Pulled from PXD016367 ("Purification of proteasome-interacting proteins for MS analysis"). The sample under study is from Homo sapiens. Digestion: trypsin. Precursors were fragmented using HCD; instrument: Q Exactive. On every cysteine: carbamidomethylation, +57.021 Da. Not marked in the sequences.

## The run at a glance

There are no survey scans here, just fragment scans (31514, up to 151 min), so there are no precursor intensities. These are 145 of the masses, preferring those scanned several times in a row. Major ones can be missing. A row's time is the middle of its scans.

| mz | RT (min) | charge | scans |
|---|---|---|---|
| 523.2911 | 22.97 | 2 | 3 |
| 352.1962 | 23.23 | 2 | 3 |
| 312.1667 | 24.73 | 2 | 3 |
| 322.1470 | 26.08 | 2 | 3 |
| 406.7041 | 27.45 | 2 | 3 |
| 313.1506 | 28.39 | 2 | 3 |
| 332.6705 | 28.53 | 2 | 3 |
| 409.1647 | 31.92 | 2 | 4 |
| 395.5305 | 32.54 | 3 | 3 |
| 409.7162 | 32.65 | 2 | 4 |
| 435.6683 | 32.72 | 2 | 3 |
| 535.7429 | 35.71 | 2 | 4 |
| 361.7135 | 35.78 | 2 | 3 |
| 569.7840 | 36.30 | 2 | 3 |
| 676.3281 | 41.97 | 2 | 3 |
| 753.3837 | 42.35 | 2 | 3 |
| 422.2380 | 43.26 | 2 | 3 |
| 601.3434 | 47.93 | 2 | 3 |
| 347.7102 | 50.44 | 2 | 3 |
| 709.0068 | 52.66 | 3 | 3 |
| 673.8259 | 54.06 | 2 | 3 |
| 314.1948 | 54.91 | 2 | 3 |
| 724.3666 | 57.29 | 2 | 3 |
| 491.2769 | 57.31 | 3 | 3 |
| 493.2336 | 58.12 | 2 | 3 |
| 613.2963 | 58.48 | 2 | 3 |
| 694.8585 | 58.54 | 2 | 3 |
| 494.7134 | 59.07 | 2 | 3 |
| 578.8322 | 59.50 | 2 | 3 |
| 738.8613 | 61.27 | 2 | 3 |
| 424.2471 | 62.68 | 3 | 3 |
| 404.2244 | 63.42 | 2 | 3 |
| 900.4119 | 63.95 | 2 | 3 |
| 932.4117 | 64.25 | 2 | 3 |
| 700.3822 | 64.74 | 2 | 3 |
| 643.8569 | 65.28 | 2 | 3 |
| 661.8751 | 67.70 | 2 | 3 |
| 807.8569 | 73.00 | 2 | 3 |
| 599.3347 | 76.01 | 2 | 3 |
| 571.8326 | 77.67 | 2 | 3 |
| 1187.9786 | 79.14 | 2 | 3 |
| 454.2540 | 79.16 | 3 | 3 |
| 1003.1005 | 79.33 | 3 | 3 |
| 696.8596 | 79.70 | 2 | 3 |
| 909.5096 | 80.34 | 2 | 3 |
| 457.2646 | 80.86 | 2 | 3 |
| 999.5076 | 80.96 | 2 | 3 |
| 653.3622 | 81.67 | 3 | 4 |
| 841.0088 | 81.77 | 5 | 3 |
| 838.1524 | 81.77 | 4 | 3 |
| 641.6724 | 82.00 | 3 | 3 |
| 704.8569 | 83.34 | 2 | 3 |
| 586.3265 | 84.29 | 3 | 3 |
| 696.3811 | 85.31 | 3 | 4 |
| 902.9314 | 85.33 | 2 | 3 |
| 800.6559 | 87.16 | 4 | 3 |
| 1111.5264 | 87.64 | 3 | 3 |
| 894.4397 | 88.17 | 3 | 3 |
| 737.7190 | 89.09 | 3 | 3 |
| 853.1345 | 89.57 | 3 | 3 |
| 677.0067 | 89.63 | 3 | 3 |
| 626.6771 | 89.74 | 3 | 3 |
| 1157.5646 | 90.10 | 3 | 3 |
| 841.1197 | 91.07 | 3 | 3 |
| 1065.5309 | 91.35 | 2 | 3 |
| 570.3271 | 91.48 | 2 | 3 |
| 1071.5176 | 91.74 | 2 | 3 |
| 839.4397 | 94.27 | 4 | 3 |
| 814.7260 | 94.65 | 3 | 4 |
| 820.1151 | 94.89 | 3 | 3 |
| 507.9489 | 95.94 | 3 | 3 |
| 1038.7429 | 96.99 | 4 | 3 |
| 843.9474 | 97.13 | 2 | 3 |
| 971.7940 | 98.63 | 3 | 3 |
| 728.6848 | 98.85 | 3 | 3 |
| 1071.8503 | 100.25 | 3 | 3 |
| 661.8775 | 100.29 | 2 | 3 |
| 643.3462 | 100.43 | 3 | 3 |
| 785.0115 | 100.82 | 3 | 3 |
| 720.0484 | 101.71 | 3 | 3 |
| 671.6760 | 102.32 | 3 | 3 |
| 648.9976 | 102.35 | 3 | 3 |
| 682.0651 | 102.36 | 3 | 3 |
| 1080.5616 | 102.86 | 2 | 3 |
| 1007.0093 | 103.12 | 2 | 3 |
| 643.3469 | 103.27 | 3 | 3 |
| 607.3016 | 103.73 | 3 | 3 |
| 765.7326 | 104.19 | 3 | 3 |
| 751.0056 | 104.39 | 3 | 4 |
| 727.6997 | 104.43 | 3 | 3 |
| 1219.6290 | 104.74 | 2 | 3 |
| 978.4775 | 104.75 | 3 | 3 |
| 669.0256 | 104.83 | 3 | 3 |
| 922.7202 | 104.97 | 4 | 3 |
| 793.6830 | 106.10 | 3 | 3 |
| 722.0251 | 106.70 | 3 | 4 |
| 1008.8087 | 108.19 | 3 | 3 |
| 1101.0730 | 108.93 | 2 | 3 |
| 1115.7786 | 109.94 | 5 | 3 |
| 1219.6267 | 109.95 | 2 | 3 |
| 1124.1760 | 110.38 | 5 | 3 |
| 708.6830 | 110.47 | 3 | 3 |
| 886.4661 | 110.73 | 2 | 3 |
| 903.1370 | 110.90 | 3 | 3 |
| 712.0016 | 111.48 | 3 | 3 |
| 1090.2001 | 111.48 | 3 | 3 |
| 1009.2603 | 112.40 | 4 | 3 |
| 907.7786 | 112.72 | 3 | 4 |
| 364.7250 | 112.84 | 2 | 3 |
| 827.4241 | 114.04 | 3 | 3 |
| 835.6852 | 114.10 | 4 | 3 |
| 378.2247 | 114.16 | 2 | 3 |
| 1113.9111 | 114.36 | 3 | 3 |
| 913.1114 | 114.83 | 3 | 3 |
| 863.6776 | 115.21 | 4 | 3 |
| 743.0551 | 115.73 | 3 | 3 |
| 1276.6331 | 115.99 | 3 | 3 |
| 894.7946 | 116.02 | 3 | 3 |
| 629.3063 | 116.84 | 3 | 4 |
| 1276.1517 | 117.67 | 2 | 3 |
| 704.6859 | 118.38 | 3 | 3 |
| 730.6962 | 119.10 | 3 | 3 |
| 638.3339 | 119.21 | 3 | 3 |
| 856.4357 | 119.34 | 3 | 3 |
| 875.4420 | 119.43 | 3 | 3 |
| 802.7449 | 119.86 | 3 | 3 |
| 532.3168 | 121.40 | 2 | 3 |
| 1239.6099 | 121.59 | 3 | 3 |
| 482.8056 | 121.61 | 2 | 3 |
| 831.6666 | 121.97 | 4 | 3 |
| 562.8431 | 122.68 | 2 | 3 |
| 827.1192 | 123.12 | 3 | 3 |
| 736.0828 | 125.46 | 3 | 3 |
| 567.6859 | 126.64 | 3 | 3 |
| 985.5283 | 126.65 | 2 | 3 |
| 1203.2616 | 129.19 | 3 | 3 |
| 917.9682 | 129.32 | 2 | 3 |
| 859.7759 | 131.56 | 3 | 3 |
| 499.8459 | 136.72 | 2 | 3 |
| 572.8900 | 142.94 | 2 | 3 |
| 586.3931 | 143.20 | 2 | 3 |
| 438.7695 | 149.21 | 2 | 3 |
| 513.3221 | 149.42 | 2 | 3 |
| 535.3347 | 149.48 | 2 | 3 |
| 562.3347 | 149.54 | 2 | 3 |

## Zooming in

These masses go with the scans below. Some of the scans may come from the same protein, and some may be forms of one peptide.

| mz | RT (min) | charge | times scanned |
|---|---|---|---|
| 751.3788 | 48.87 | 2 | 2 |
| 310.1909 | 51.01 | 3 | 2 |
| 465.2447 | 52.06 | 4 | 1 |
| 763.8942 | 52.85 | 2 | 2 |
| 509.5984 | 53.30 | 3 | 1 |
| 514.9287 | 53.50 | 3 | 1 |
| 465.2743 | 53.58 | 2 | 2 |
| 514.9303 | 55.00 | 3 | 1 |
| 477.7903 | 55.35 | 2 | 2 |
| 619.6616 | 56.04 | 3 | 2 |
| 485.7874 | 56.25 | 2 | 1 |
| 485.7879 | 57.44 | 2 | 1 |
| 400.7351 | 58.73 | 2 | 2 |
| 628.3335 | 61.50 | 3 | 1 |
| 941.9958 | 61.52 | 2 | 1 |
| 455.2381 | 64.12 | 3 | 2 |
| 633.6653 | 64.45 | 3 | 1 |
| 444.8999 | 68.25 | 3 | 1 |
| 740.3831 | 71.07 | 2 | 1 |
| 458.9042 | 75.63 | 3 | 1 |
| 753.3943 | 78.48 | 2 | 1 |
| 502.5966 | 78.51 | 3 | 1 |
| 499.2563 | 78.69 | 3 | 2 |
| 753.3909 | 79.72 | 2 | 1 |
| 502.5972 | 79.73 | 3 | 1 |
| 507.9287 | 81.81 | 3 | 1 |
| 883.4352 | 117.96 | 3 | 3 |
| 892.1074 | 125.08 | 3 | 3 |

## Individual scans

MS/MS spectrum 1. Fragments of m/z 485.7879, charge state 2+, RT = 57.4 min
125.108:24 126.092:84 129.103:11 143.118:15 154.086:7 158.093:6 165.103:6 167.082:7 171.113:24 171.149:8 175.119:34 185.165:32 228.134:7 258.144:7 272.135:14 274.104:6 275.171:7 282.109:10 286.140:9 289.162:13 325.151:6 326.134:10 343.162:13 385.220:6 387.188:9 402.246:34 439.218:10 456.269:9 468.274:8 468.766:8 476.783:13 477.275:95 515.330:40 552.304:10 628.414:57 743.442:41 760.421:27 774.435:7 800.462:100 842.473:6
Assignment: [Acetyl]-KGDLLLNR
Confidence: strong
Ions assigned: {"143.118": "a1", "158.093": "y1-NH3", "171.113": "b1", "175.119": "y1", "228.134": "b2", "272.135": "y2-NH3", "286.140": "int. GDL", "289.162": "y2", "325.151": "b3-H2O", "326.134": "b3-NH3", "343.162": "b3", "385.220": "y3-NH3", "402.246": "y3", "439.218": "b4-NH3", "476.783": "p-H2O++", "477.275": "p-NH3++", "515.330": "y4", "552.304": "b5-NH3", "628.414": "y5", "743.442": "y6", "800.462": "y7"}

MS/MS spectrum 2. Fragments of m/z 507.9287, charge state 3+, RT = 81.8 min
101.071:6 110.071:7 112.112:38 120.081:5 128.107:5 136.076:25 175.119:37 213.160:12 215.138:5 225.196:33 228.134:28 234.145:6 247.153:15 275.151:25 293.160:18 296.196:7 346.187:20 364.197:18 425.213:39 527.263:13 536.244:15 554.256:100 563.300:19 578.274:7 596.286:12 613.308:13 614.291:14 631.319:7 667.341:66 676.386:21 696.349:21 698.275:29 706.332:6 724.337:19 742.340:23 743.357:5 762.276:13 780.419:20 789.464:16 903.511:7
Assignment: [Acetyl]-IHAYSQLLESYR
Confidence: strong
Ions assigned: {"101.071": "Imm-Q", "110.071": "Imm-H", "128.107": "a1", "136.076": "Imm-Y", "175.119": "y1", "275.151": "b2-H2O", "293.160": "b2", "346.187": "b3-H2O", "364.197": "b3", "425.213": "y3", "527.263": "b4", "536.244": "y4-H2O", "554.256": "y4", "596.286": "b5-H2O", "614.291": "b5", "667.341": "y5", "724.337": "b6-H2O", "742.340": "b6", "780.419": "y6"}

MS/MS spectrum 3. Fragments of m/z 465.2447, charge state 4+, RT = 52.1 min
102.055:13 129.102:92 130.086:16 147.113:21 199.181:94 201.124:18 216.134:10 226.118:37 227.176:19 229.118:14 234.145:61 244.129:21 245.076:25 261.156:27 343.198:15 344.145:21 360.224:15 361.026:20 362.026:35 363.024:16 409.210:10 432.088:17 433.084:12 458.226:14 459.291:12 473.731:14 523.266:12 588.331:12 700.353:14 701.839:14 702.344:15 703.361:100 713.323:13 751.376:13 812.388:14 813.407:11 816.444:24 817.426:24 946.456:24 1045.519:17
Assignment: IDKVN[Deamidated]EIVETNRPDSK
Confidence: very strong
Ions assigned: {"102.055": "Imm-E", "129.102": "y1-H2O", "130.086": "y1-NH3", "147.113": "y1", "201.124": "a2", "216.134": "y2-H2O", "229.118": "b2", "234.145": "y2", "343.198": "int. DKV", "344.145": "int. VN[Deamidated]E", "409.210": "y7++", "458.226": "int. DKVN[Deamidated]", "473.731": "y8++", "523.266": "y9++", "700.353": "b6", "701.839": "y12++", "702.344": "y12++ isotope", "751.376": "y13++", "817.426": "y7", "946.456": "y8", "1045.519": "y9"}

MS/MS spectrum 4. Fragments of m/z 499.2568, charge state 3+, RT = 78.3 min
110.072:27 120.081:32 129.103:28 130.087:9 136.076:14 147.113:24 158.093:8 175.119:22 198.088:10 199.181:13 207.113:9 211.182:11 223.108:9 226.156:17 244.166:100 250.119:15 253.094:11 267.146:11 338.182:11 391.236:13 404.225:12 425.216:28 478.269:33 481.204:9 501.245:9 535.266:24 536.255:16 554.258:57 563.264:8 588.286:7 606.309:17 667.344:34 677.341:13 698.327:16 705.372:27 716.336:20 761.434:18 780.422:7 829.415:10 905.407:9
Relative to scan 2, this peptide measures about 26.02 Da lighter. The peaks in common include scan 2's y1, y3, y4, y5 and y6. Shifted by that mass: scan 2's b2 to 267.146, b3 to 338.182, b4 to 501.245, b5 to 588.286, b6 to 716.336.
Assignment: IH[Oxidation]AYSQLLESYR
Confidence: moderate
Ions assigned: {"110.072": "Imm-H", "136.076": "Imm-Y", "158.093": "y1-NH3", "175.119": "y1", "267.146": "b2", "338.182": "b3", "425.216": "y3", "501.245": "b4", "536.255": "y4-H2O", "554.258": "y4", "588.286": "b5", "606.309": "y10-H2O++", "667.344": "y5", "698.327": "b6-H2O", "716.336": "b6", "780.422": "y6", "829.415": "b7"}

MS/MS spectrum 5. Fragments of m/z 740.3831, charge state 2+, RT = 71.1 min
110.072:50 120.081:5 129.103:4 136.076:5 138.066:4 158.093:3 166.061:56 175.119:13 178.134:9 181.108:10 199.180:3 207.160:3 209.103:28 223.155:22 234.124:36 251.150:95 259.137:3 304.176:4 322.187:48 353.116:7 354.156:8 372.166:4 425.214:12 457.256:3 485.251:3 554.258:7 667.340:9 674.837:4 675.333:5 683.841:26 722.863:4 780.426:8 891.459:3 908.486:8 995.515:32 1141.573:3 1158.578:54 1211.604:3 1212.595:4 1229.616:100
Compared with scan 2, this peptide measures about 42.01 Da lighter. The peaks in common include scan 2's y1, y3, y4, y5 and y6. Moved by the same mass: that scan's b2 to 251.150, b3 to 322.187, b4 to 485.251.
Assignment: IHAYSQLLESYR
Confidence: very strong
Ions assigned: {"110.072": "Imm-H", "136.076": "Imm-Y", "158.093": "y1-NH3", "175.119": "y1", "181.108": "int. HA-CO", "209.103": "int. HA", "223.155": "a2", "251.150": "b2", "304.176": "b3-H2O", "322.187": "b3", "372.166": "int. HAY", "425.214": "y3", "457.256": "a4", "485.251": "b4", "554.258": "y4", "667.340": "y5", "674.837": "y11-H2O++", "675.333": "y11-NH3++", "683.841": "y11++", "780.426": "y6", "891.459": "y7-NH3", "908.486": "y7", "995.515": "y8", "1158.578": "y9", "1211.604": "y10-H2O", "1212.595": "y10-NH3", "1229.616": "y10"}

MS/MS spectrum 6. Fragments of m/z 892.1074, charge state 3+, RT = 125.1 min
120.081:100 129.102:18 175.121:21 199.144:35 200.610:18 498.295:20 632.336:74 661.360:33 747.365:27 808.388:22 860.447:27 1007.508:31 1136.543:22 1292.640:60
Assignment: [Delta:H(2)C(2)]-SLTLGYM[Oxidation]AEAFGVGVEFIDQELSR
Confidence: very weak
Ions assigned: {"120.081": "Imm-F", "175.121": "y1", "199.144": "a2", "498.295": "b5", "632.336": "y5", "661.360": "b6", "747.365": "y6", "808.388": "b7", "860.447": "y7", "1007.508": "y8", "1136.543": "y9", "1292.640": "y11"}

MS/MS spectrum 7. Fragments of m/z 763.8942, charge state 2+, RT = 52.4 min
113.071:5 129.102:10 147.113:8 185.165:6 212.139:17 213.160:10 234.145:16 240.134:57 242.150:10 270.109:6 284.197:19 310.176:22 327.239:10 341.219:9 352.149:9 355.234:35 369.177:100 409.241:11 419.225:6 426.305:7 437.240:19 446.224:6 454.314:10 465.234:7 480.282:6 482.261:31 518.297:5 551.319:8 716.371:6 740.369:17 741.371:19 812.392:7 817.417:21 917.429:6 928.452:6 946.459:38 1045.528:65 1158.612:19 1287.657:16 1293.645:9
Compared with scan 3, this peptide measures about 331.18 Da lighter. Shared peaks include that scan's y1, y2, y7, y8 and y9. Moved by the same mass: that scan's b6 to 369.177 (b3 here).
Assignment: [Delta:H(2)C(2)]-VNEIVETNRPDSK
Confidence: moderate
Ions assigned: {"129.102": "y1-H2O", "147.113": "y1", "185.165": "int. IV-CO", "212.139": "a2", "213.160": "int. IV", "234.145": "y2", "240.134": "b2", "352.149": "b3-NH3", "369.177": "b3", "446.224": "y4", "465.234": "b4-NH3", "482.261": "b4", "716.371": "y6", "817.417": "y7", "928.452": "y8-H2O", "946.459": "y8", "1045.528": "y9", "1158.612": "y10", "1287.657": "y11", "1293.645": "b11"}

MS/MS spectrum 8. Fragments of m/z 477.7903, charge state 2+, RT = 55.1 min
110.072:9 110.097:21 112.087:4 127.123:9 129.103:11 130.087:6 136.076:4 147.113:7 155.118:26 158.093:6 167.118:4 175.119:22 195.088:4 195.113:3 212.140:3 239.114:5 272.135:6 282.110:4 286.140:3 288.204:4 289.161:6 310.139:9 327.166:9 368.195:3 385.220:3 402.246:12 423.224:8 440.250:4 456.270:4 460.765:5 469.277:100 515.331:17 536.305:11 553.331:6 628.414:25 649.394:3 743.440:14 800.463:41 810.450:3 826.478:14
Compared with scan 1, the neutral mass is about 16.00 Da lighter. Shared peaks include that scan's y1, y2, y3, y4, y5, y6 and y7. Shifted by that mass: that scan's b1 to 155.118, b2 to 212.140, b3 to 327.166.
Assignment: [Delta:H(2)C(2)]-KGDLLLNR
Confidence: strong
Ions assigned: {"112.087": "Imm-R-NH3", "127.123": "a1", "155.118": "b1", "158.093": "y1-NH3", "175.119": "y1", "195.113": "b2-NH3", "212.140": "b2", "272.135": "y2-NH3", "286.140": "int. GDL", "289.161": "y2", "310.139": "b3-NH3", "327.166": "b3", "385.220": "y3-NH3", "402.246": "y3", "423.224": "b4-NH3", "440.250": "b4", "469.277": "p-NH3++", "515.331": "y4", "536.305": "b5-NH3", "553.331": "b5", "628.414": "y5", "649.394": "b6-NH3", "743.440": "y6", "800.463": "y7"}

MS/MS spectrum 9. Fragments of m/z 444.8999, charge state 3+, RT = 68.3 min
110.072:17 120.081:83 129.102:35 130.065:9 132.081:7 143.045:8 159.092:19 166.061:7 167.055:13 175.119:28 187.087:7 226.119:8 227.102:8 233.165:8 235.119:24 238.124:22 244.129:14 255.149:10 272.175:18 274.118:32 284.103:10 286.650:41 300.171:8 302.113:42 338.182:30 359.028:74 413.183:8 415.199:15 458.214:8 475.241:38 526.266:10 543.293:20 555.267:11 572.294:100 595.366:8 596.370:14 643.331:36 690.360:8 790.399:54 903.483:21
Assignment: KDWLFAPHYR
Confidence: very strong
Ions assigned: {"110.072": "Imm-H", "120.081": "Imm-F", "159.092": "Imm-W", "175.119": "y1", "226.119": "b2-H2O", "227.102": "b2-NH3", "235.119": "int. PH", "238.124": "y3++", "244.129": "b2", "272.175": "int. WL-CO", "274.118": "int. DW-CO", "286.650": "y4++", "300.171": "int. WL", "302.113": "int. DW", "338.182": "y2", "413.183": "b3-NH3", "415.199": "int. DWL", "458.214": "y3-NH3", "475.241": "y3", "526.266": "b4-NH3", "543.293": "b4", "555.267": "y4-NH3", "572.294": "y4", "643.331": "y5", "690.360": "b5", "790.399": "y6", "903.483": "y7"}

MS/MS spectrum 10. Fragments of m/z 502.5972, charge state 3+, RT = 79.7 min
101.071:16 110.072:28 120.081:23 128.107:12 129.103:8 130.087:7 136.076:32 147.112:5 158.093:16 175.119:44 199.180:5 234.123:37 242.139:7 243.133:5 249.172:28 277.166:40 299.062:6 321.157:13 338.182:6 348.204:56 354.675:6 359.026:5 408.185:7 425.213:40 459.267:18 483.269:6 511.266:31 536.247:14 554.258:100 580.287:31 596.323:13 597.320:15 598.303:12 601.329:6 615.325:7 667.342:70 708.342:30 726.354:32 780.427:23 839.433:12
Relative to scan 5, this peptide measures about 26.02 Da heavier. The peaks in common include that scan's y1, y3, y4, y5 and y6. Moved by the same mass: that scan's b2 to 277.166, b3 to 348.204, b4 to 511.266.
Assignment: [Delta:H(2)C(2)]-IHAYSQLLESYR
Confidence: strong
Ions assigned: {"101.071": "Imm-Q", "110.072": "Imm-H", "136.076": "Imm-Y", "158.093": "y1-NH3", "175.119": "y1", "243.133": "int. LE", "249.172": "a2", "277.166": "b2", "321.157": "y2-NH3", "338.182": "y2", "348.204": "b3", "354.675": "b6-H2O++", "408.185": "y3-NH3", "425.213": "y3", "483.269": "a4", "511.266": "b4", "536.247": "y4-H2O", "554.258": "y4", "580.287": "b5-H2O", "598.303": "b5", "667.342": "y5", "708.342": "b6-H2O", "726.354": "b6", "780.427": "y6", "839.433": "b7"}

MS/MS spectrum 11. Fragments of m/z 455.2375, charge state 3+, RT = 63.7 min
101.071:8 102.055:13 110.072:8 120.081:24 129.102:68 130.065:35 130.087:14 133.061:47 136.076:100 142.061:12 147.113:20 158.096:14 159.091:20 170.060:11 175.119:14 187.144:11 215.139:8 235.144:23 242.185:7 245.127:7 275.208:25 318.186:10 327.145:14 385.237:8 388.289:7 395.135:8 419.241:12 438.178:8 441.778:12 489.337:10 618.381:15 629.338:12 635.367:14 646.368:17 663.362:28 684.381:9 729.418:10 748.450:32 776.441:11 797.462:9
Assignment: [Delta:H(2)C(2)]-NWQYQETIKK
Confidence: moderate
Ions assigned: {"101.071": "Imm-Q", "102.055": "Imm-E", "129.102": "y1-H2O", "130.087": "y1-NH3", "136.076": "Imm-Y", "147.113": "y1", "159.091": "Imm-W", "275.208": "y2", "327.145": "b2", "388.289": "y3", "438.178": "b3-NH3", "489.337": "y4", "618.381": "y5", "729.418": "y6-NH3"}

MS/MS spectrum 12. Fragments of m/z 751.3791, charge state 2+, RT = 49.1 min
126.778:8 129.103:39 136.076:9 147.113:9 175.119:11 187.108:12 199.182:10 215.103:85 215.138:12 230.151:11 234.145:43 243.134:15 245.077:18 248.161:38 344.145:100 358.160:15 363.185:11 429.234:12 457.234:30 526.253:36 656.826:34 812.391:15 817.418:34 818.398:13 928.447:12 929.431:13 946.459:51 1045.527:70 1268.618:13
Compared with scan 3, the neutral mass is about 356.21 Da lighter. The peaks in common include scan 3's y1, y2, y7, y8 and y9. Shifted by that mass: scan 3's b6 to 344.145 (b3 here).
Assignment: VN[Deamidated]EIVETNRPDSK
Confidence: very strong
Ions assigned: {"129.103": "y1-H2O", "147.113": "y1", "187.108": "a2", "215.103": "b2", "215.138": "int. EI-CO", "234.145": "y2", "243.134": "int. EI", "245.077": "int. N[Deamidated]E", "344.145": "b3", "358.160": "int. N[Deamidated]EI", "429.234": "a4", "457.234": "b4", "817.418": "y7", "928.447": "y8-H2O", "929.431": "y8-NH3", "946.459": "y8", "1045.527": "y9", "1268.618": "b11"}

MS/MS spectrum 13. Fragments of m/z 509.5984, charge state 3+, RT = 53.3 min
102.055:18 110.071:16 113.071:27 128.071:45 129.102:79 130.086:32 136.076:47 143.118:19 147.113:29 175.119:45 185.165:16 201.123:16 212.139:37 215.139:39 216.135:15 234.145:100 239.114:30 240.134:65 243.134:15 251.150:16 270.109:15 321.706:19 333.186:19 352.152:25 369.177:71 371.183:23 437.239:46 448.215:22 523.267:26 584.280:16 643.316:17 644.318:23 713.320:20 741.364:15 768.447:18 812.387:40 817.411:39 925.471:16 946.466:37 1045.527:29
Against scan 12, this peptide measures about 25.03 Da heavier. The peaks in common include that scan's y1, y2, y7, y8 and y9. Moved by the same mass: that scan's b2 to 240.134, b3 to 369.177.
Assignment: [Delta:H(2)C(2)]-VNEIVETNRPDSK
Confidence: strong
Ions assigned: {"102.055": "Imm-E", "129.102": "y1-H2O", "130.086": "y1-NH3", "147.113": "y1", "212.139": "a2", "215.139": "int. EI-CO", "216.135": "y2-H2O", "234.145": "y2", "240.134": "b2", "243.134": "int. EI", "352.152": "b3-NH3", "369.177": "b3", "523.267": "y9++", "817.411": "y7", "925.471": "b8", "946.466": "y8", "1045.527": "y9"}

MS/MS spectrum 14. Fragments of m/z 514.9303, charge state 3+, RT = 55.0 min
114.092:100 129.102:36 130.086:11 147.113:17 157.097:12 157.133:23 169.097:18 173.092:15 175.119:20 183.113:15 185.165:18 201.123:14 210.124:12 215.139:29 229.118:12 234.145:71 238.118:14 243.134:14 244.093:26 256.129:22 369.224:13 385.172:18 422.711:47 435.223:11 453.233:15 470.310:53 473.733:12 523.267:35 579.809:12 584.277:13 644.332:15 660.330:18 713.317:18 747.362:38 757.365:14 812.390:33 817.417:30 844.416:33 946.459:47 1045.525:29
Against scan 13, the neutral mass is about 16.00 Da heavier. Recurring here: scan 13's y1, y2, y7, y8, y9 and y9++. Moved by the same mass: scan 13's b2 to 256.129, b3 to 385.172.
Assignment: [Acetyl]-VNEIVETNRPDSK
Confidence: moderate
Ions assigned: {"114.092": "a1", "129.102": "y1-H2O", "130.086": "y1-NH3", "147.113": "y1", "201.123": "int. VE-CO", "215.139": "int. EI-CO", "229.118": "int. VE", "234.145": "y2", "238.118": "b2-H2O", "243.134": "int. EI", "244.093": "int. NE", "256.129": "b2", "385.172": "b3", "473.733": "y8++", "523.267": "y9++", "579.809": "y10++", "644.332": "y11++", "817.417": "y7", "946.459": "y8", "1045.525": "y9"}

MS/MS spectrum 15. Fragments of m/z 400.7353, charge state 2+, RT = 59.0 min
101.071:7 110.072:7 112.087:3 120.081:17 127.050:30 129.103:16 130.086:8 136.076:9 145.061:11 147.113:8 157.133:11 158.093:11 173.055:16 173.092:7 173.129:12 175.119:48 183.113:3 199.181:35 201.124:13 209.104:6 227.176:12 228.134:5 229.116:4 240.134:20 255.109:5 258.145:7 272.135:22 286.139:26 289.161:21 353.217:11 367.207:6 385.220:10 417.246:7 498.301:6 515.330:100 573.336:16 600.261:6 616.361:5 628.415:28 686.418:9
Relative to scan 8, the neutral mass is about 154.11 Da lighter. The peaks in common include that scan's y1, y2, y4 and y5. Shifted by that mass: scan 8's b3 to 173.055 (b2 here), b4 to 286.139 (b3 here).
Assignment: GDLLLNR
Confidence: moderate
Ions assigned: {"112.087": "Imm-R-NH3", "145.061": "a2", "158.093": "y1-NH3", "173.055": "b2", "175.119": "y1", "199.181": "int. LL-CO", "227.176": "int. LL", "228.134": "int. LN", "258.145": "a3", "272.135": "y2-NH3", "286.139": "b3", "289.161": "y2", "385.220": "y3-NH3", "498.301": "y4-NH3", "515.330": "y4", "628.415": "y5"}

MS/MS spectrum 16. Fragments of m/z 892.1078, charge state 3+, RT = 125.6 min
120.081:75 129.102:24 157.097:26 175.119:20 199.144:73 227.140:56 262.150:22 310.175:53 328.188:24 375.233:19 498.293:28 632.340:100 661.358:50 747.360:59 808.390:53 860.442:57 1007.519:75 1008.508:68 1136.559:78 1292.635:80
Assignment: [Delta:H(2)C(2)]-SLTLGYM[Oxidation]AEAFGVGVEFIDQELSR
Confidence: strong
Ions assigned: {"120.081": "Imm-F", "129.102": "int. GV-CO", "157.097": "int. GV", "175.119": "y1", "199.144": "a2", "227.140": "b2", "262.150": "y2", "310.175": "b3-H2O", "328.188": "b3", "375.233": "y3", "498.293": "b5", "632.340": "y5", "661.358": "b6", "747.360": "y6", "808.390": "b7", "860.442": "y7", "1007.519": "y8", "1136.559": "y9", "1292.635": "y11"}

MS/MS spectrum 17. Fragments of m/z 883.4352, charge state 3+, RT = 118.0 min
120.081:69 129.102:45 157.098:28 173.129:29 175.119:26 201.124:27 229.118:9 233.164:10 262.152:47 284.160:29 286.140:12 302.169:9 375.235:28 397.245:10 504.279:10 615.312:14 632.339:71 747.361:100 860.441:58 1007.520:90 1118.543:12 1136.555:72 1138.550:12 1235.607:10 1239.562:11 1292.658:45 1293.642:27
Compared with scan 16, this peptide measures about 26.02 Da lighter. The peaks in common include that scan's y2, y3, y5, y6, y7, y8, y9 and y11. Shifted by that mass: that scan's b2 to 201.124, b3 to 302.169.
Assignment: SLTLGYM[Oxidation]AEAFGVGVEFIDQELSR
Confidence: very strong
Ions assigned: {"120.081": "Imm-F", "129.102": "int. GV-CO", "157.098": "int. GV", "173.129": "a2", "175.119": "y1", "201.124": "b2", "229.118": "int. VE", "262.152": "y2", "284.160": "b3-H2O", "286.140": "int. GVE", "302.169": "b3", "375.235": "y3", "397.245": "b4-H2O", "504.279": "y4", "615.312": "y5-NH3", "632.339": "y5", "747.361": "y6", "860.441": "y7", "1007.520": "y8", "1118.543": "y9-H2O", "1136.555": "y9", "1239.562": "b12-H2O", "1292.658": "y11"}

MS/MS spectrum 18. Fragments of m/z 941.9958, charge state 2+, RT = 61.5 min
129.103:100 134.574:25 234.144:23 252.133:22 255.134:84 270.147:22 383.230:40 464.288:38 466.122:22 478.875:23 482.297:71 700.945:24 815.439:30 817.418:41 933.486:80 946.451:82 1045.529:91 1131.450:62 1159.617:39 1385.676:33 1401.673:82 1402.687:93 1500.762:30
Assignment: [Delta:H(2)C(2)]-IDKVNEIVETNRPDSK
Confidence: weak
Ions assigned: {"129.103": "y1-H2O", "234.144": "y2", "255.134": "b2", "383.230": "b3", "464.288": "b4-H2O", "482.297": "b4", "817.418": "y7", "933.486": "p-NH3++", "946.451": "y8", "1045.529": "y9", "1401.673": "y12", "1402.687": "y12 isotope", "1500.762": "y13"}

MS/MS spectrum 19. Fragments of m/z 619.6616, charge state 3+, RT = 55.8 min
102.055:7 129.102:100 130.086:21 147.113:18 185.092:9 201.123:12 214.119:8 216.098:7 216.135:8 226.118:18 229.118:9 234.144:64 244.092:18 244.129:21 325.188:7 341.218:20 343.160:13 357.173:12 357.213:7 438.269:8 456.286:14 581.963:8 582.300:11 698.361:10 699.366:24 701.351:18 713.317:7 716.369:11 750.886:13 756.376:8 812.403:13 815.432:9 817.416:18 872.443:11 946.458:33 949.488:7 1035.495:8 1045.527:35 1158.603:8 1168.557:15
Compared with scan 3, the neutral mass is about 0.99 Da lighter. Shared peaks include that scan's b2, y1, y2, y7, y8 and y9. Shifted by that mass, divided by the ion's charge: scan 3's b6 to 699.366, y12++ to 701.351, y13++ to 750.886.
Assignment: IDKVNEIVETNRPDSK
Confidence: very strong
Ions assigned: {"102.055": "Imm-E", "129.102": "y1-H2O", "130.086": "y1-NH3", "147.113": "y1", "201.123": "a2", "214.119": "int. VN", "216.098": "int. TN", "216.135": "y2-H2O", "229.118": "b2", "234.144": "y2", "244.092": "int. NE", "244.129": "int. DK", "343.160": "int. VNE", "357.213": "b3", "438.269": "b4-H2O", "456.286": "b4", "581.963": "y15+++", "582.300": "y15+++ isotope", "698.361": "y6-H2O", "699.366": "b6", "701.351": "y12++", "716.369": "y6", "750.886": "y13++", "817.416": "y7", "872.443": "y15++", "946.458": "y8", "1045.527": "y9", "1158.603": "y10"}

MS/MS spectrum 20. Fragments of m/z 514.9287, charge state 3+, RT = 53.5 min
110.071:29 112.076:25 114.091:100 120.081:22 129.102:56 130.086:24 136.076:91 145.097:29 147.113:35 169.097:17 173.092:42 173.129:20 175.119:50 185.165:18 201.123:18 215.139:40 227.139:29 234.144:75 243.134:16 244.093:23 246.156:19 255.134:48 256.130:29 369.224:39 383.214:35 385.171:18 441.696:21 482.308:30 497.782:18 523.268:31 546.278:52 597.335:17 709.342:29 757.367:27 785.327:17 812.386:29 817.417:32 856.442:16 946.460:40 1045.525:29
Against scan 13, the neutral mass is about 15.99 Da heavier. The peaks in common include scan 13's y1, y2, y7, y8, y9 and y9++. Shifted by that mass: scan 13's b2 to 256.130, b3 to 385.171.
Assignment: [Acetyl]-VNEIVETNRPDSK
Confidence: strong
Ions assigned: {"114.091": "a1", "129.102": "y1-H2O", "130.086": "y1-NH3", "147.113": "y1", "234.144": "y2", "256.130": "b2", "385.171": "b3", "523.268": "y9++", "597.335": "b5", "709.342": "b6-NH3", "817.417": "y7", "946.460": "y8", "1045.525": "y9"}

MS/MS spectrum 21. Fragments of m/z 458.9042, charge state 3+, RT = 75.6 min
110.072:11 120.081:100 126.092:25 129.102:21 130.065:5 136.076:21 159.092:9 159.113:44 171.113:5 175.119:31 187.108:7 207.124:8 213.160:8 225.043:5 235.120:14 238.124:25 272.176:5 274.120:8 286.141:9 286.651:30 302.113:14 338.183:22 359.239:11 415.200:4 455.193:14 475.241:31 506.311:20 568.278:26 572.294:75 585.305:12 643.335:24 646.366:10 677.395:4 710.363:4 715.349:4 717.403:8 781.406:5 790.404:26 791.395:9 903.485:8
Relative to scan 9, this peptide measures about 42.01 Da heavier. Recurring here: that scan's y2, y3, y3++, y4, y4++, y5, y6 and y7. Shifted by that mass: that scan's b2 to 286.141, b4 to 585.305.
Assignment: [Acetyl]-KDWLFAPHYR
Confidence: strong
Ions assigned: {"110.072": "Imm-H", "120.081": "Imm-F", "136.076": "Imm-Y", "159.092": "Imm-W", "171.113": "b1", "175.119": "y1", "207.124": "int. PH-CO", "235.120": "int. PH", "238.124": "y3++", "274.120": "int. DW-CO", "286.141": "b2", "286.651": "y4++", "302.113": "int. DW", "338.183": "y2", "415.200": "int. DWL", "455.193": "b3-NH3", "475.241": "y3", "568.278": "b4-NH3", "572.294": "y4", "585.305": "b4", "643.335": "y5", "715.349": "b5-NH3", "790.404": "y6", "903.485": "y7"}

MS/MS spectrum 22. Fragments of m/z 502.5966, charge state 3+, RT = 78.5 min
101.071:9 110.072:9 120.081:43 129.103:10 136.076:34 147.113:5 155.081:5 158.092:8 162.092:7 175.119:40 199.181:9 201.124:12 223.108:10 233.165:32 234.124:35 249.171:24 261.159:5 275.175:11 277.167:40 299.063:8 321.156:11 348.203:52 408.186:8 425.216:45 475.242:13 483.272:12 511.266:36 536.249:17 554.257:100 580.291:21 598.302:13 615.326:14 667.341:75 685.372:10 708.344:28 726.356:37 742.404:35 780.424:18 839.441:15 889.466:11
Same precursor as scan 10. Shared peaks include scan 10's b5, b6, b7, y1, y3, y4, y5 and y6.
Assignment: [Delta:H(2)C(2)]-IHAYSQLLESYR
Confidence: strong
Ions assigned: {"101.071": "Imm-Q", "110.072": "Imm-H", "136.076": "Imm-Y", "158.092": "y1-NH3", "175.119": "y1", "249.171": "a2", "277.167": "b2", "321.156": "y2-NH3", "348.203": "b3", "408.186": "y3-NH3", "425.216": "y3", "483.272": "a4", "511.266": "b4", "536.249": "y4-H2O", "554.257": "y4", "580.291": "b5-H2O", "598.302": "b5", "667.341": "y5", "708.344": "b6-H2O", "726.356": "b6", "780.424": "y6", "839.441": "b7"}

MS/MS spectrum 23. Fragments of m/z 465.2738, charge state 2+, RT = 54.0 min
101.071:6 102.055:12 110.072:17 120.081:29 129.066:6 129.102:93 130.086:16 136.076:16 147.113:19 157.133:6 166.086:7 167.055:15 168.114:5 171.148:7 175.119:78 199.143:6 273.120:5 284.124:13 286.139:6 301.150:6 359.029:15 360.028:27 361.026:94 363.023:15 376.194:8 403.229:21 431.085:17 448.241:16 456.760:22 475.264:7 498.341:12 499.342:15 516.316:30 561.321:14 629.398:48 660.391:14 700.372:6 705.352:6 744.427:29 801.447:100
Assignment: KGDLLLN[Deamidated]R
Confidence: very strong
Ions assigned: {"168.114": "b2-H2O", "175.119": "y1", "273.120": "y2-NH3", "284.124": "b3-NH3", "286.139": "int. GDL", "301.150": "b3", "403.229": "y3", "456.760": "p-NH3++", "516.316": "y4", "629.398": "y5", "744.427": "y6", "801.447": "y7"}

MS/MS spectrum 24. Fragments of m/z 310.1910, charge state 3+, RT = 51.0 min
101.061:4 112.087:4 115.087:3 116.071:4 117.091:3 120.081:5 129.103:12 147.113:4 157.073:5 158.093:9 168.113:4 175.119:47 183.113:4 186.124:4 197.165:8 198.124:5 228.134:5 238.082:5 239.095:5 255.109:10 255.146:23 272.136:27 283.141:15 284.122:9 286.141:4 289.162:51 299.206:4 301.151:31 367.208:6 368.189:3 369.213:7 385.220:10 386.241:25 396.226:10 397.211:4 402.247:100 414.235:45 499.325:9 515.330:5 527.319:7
Relative to scan 23, this peptide measures about 0.98 Da lighter. Recurring here: scan 23's b3 and y1. Moved by the same mass: that scan's y3 to 402.247, y4 to 515.330.
Assignment: KGDLLLNR
Confidence: very strong
Ions assigned: {"112.087": "Imm-R-NH3", "158.093": "y1-NH3", "168.113": "b2-H2O", "175.119": "y1", "186.124": "b2", "228.134": "int. LN", "272.136": "y2-NH3", "283.141": "b3-H2O", "284.122": "b3-NH3", "286.141": "int. GDL", "289.162": "y2", "301.151": "b3", "369.213": "b7-NH3++", "385.220": "y3-NH3", "386.241": "a4", "396.226": "b4-H2O", "397.211": "b4-NH3", "402.247": "y3", "414.235": "b4", "499.325": "a5", "515.330": "y4", "527.319": "b5"}

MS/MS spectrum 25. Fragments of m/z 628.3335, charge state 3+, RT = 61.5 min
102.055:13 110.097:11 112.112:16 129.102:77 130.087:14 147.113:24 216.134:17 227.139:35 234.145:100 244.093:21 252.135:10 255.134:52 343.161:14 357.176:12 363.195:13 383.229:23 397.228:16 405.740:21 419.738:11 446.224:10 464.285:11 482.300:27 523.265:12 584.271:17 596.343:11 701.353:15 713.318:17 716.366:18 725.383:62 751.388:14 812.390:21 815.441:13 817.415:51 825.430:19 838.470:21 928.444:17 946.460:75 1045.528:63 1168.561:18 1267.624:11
Relative to scan 19, the neutral mass is about 26.02 Da heavier. Recurring here: scan 19's y1, y2, y6, y7, y8, y9 and y12++. Moved by the same mass: that scan's b2 to 255.134, b3 to 383.229, b4 to 482.300, b6 to 725.383.
Assignment: [Delta:H(2)C(2)]-IDKVNEIVETNRPDSK
Confidence: strong
Ions assigned: {"102.055": "Imm-E", "112.112": "a1", "129.102": "y1-H2O", "130.087": "y1-NH3", "147.113": "y1", "216.134": "y2-H2O", "227.139": "a2", "234.145": "y2", "244.093": "int. NE", "255.134": "b2", "343.161": "int. VNE", "357.176": "int. NEI", "363.195": "b6++", "383.229": "b3", "419.738": "b7++", "446.224": "y4", "464.285": "b4-H2O", "482.300": "b4", "523.265": "y9++", "596.343": "b5", "701.353": "y12++", "716.366": "y6", "725.383": "b6", "817.415": "y7", "825.430": "b14++", "838.470": "b7", "928.444": "y8-H2O", "946.460": "y8", "1045.528": "y9"}

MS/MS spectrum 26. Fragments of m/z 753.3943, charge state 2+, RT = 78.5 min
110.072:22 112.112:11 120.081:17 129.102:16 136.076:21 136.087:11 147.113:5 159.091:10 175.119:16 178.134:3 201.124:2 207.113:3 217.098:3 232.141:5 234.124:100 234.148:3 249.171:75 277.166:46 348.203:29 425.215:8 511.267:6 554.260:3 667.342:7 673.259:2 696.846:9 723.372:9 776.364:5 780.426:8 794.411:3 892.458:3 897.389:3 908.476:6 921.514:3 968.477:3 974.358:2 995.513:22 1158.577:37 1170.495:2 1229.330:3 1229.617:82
Same neutral mass as scan 10, at another charge. Recurring here: that scan's b2, b3, b4, y1, y3, y4, y5 and y6.
Assignment: [Delta:H(2)C(2)]-IHAYSQLLESYR
Confidence: moderate
Ions assigned: {"110.072": "Imm-H", "112.112": "a1", "136.076": "Imm-Y", "175.119": "y1", "249.171": "a2", "277.166": "b2", "348.203": "b3", "425.215": "y3", "511.267": "b4", "554.260": "y4", "667.342": "y5", "780.426": "y6", "908.476": "y7", "995.513": "y8", "1158.577": "y9", "1229.617": "y10"}

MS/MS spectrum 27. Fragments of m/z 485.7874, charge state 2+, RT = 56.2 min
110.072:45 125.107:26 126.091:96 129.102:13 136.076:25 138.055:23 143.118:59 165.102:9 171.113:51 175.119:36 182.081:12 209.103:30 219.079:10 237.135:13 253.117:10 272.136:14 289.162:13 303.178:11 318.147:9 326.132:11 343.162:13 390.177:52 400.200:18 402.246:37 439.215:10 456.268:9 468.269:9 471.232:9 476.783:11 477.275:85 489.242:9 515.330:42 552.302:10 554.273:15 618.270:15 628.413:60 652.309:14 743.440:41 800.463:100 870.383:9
Same precursor as scan 1. The peaks in common include that scan's b3, y1, y2, y3, y4, y5, y6 and y7.
Assignment: [Acetyl]-KGDLLLNR
Confidence: strong
Ions assigned: {"143.118": "a1", "171.113": "b1", "175.119": "y1", "272.136": "y2-NH3", "289.162": "y2", "326.132": "b3-NH3", "343.162": "b3", "402.246": "y3", "439.215": "b4-NH3", "476.783": "p-H2O++", "477.275": "p-NH3++", "515.330": "y4", "552.302": "b5-NH3", "628.413": "y5", "743.440": "y6", "800.463": "y7"}

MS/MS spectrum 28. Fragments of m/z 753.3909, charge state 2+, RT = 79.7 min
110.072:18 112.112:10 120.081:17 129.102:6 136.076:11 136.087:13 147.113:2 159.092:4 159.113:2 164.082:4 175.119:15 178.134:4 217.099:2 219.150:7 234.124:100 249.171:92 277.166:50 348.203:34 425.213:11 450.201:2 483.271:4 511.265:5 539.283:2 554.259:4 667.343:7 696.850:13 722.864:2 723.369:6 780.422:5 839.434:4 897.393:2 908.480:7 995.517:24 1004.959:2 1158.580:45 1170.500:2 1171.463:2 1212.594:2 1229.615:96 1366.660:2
Same neutral mass as scan 22, in a different charge state. The peaks in common include that scan's b3, b4, b7, y1, y3, y4, y5 and y6.
Assignment: [Delta:H(2)C(2)]-IHAYSQLLESYR
Confidence: moderate
Ions assigned: {"110.072": "Imm-H", "112.112": "a1", "136.076": "Imm-Y", "175.119": "y1", "249.171": "a2", "277.166": "b2", "348.203": "b3", "425.213": "y3", "450.201": "int. AYSQ", "483.271": "a4", "511.265": "b4", "554.259": "y4", "667.343": "y5", "780.422": "y6", "839.434": "b7", "908.480": "y7", "995.517": "y8", "1158.580": "y9", "1212.594": "y10-NH3", "1229.615": "y10", "1366.660": "y11"}

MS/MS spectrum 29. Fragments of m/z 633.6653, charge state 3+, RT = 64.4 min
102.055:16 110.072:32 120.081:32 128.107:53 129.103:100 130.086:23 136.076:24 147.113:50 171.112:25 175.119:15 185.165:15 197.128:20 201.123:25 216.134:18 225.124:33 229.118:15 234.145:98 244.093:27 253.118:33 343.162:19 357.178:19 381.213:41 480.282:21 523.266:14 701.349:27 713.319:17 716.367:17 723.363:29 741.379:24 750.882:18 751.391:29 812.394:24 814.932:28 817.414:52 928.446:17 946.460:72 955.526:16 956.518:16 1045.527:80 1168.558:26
Relative to scan 19, this peptide measures about 42.01 Da heavier. The peaks in common include scan 19's y1, y2, y6, y7, y8, y9, y12++ and y13++. Moved by the same mass: that scan's b6 to 741.379.
Assignment: [Acetyl]-IDKVNEIVETNRPDSK
Confidence: strong
Ions assigned: {"102.055": "Imm-E", "128.107": "a1", "129.103": "y1-H2O", "130.086": "y1-NH3", "147.113": "y1", "201.123": "int. VE-CO", "216.134": "y2-H2O", "229.118": "int. VE", "234.145": "y2", "244.093": "int. NE", "253.118": "b2-H2O", "343.162": "int. VNE", "357.178": "int. NEI", "381.213": "b3-H2O", "480.282": "b4-H2O", "523.266": "y9++", "701.349": "y12++", "716.367": "y6", "723.363": "b6-H2O", "741.379": "b6", "750.882": "y13++", "751.391": "y13++ isotope", "814.932": "y14++", "817.414": "y7", "928.446": "y8-H2O", "946.460": "y8", "1045.527": "y9"}

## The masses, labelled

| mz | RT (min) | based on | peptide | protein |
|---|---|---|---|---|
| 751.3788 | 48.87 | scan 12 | VN[Deamidated]EIVETNRPDSK | PSMD6 |
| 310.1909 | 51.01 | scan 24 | KGDLLLNR | PSMD6 |
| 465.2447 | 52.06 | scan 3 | IDKVN[Deamidated]EIVETNRPDSK | PSMD6 |
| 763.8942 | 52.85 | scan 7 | [Delta:H(2)C(2)]-VNEIVETNRPDSK (uncertain) | PSMD6, if the peptide is right |
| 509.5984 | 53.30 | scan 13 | [Delta:H(2)C(2)]-VNEIVETNRPDSK | PSMD6 |
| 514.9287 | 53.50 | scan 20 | [Acetyl]-VNEIVETNRPDSK | PSMD6 |
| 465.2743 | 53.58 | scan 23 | KGDLLLN[Deamidated]R | PSMD6 |
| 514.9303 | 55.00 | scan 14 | [Acetyl]-VNEIVETNRPDSK (uncertain) | PSMD6, if the peptide is right |
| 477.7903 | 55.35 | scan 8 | [Delta:H(2)C(2)]-KGDLLLNR | PSMD6 |
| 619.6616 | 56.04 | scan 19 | IDKVNEIVETNRPDSK | PSMD6 |
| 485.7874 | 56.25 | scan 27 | [Acetyl]-KGDLLLNR | PSMD6 |
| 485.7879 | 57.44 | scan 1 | [Acetyl]-KGDLLLNR | PSMD6 |
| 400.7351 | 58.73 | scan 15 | GDLLLNR (uncertain) | PSMD6, if the peptide is right |
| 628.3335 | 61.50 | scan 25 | [Delta:H(2)C(2)]-IDKVNEIVETNRPDSK | PSMD6 |
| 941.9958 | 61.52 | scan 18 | [Delta:H(2)C(2)]-IDKVNEIVETNRPDSK (only a guess) | PSMD6, if the peptide is right |
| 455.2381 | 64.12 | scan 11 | [Delta:H(2)C(2)]-NWQYQETIKK (uncertain) | PSMD6, if the peptide is right |
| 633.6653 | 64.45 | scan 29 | [Acetyl]-IDKVNEIVETNRPDSK | PSMD6 |
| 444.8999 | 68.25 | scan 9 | KDWLFAPHYR | PSMD6 |
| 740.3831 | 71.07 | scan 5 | IHAYSQLLESYR | PSMD6 |
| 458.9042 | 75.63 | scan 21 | [Acetyl]-KDWLFAPHYR | PSMD6 |
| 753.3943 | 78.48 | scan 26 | [Delta:H(2)C(2)]-IHAYSQLLESYR (uncertain) | PSMD6, if the peptide is right |
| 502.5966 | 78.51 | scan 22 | [Delta:H(2)C(2)]-IHAYSQLLESYR | PSMD6 |
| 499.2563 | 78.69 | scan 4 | IH[Oxidation]AYSQLLESYR (uncertain) | PSMD6, if the peptide is right |
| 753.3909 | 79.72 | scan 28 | [Delta:H(2)C(2)]-IHAYSQLLESYR (uncertain) | PSMD6, if the peptide is right |
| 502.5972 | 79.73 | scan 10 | [Delta:H(2)C(2)]-IHAYSQLLESYR | PSMD6 |
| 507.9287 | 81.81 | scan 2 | [Acetyl]-IHAYSQLLESYR | PSMD6 |
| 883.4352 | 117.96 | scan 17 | SLTLGYM[Oxidation]AEAFGVGVEFIDQELSR | PSMD6 |
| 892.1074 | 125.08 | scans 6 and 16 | [Delta:H(2)C(2)]-SLTLGYM[Oxidation]AEAFGVGVEFIDQELSR | PSMD6 |

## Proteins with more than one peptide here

- Scans 1, 2, 3, 5, 8, 9, 10, 12, 13, 16, 17, 19, 20, 21, 22, 23, 24, 25, 27 and 29: 6 peptides of 26S proteasome non-ATPase regulatory subunit 6 (PSMD6, Q15008). These scans cover residues 284-293, 301-336, 347-362 and 372-379 of its 389 residues. Scans 4, 6, 7, 11, 14, 15, 18, 26 and 28 may belong here too.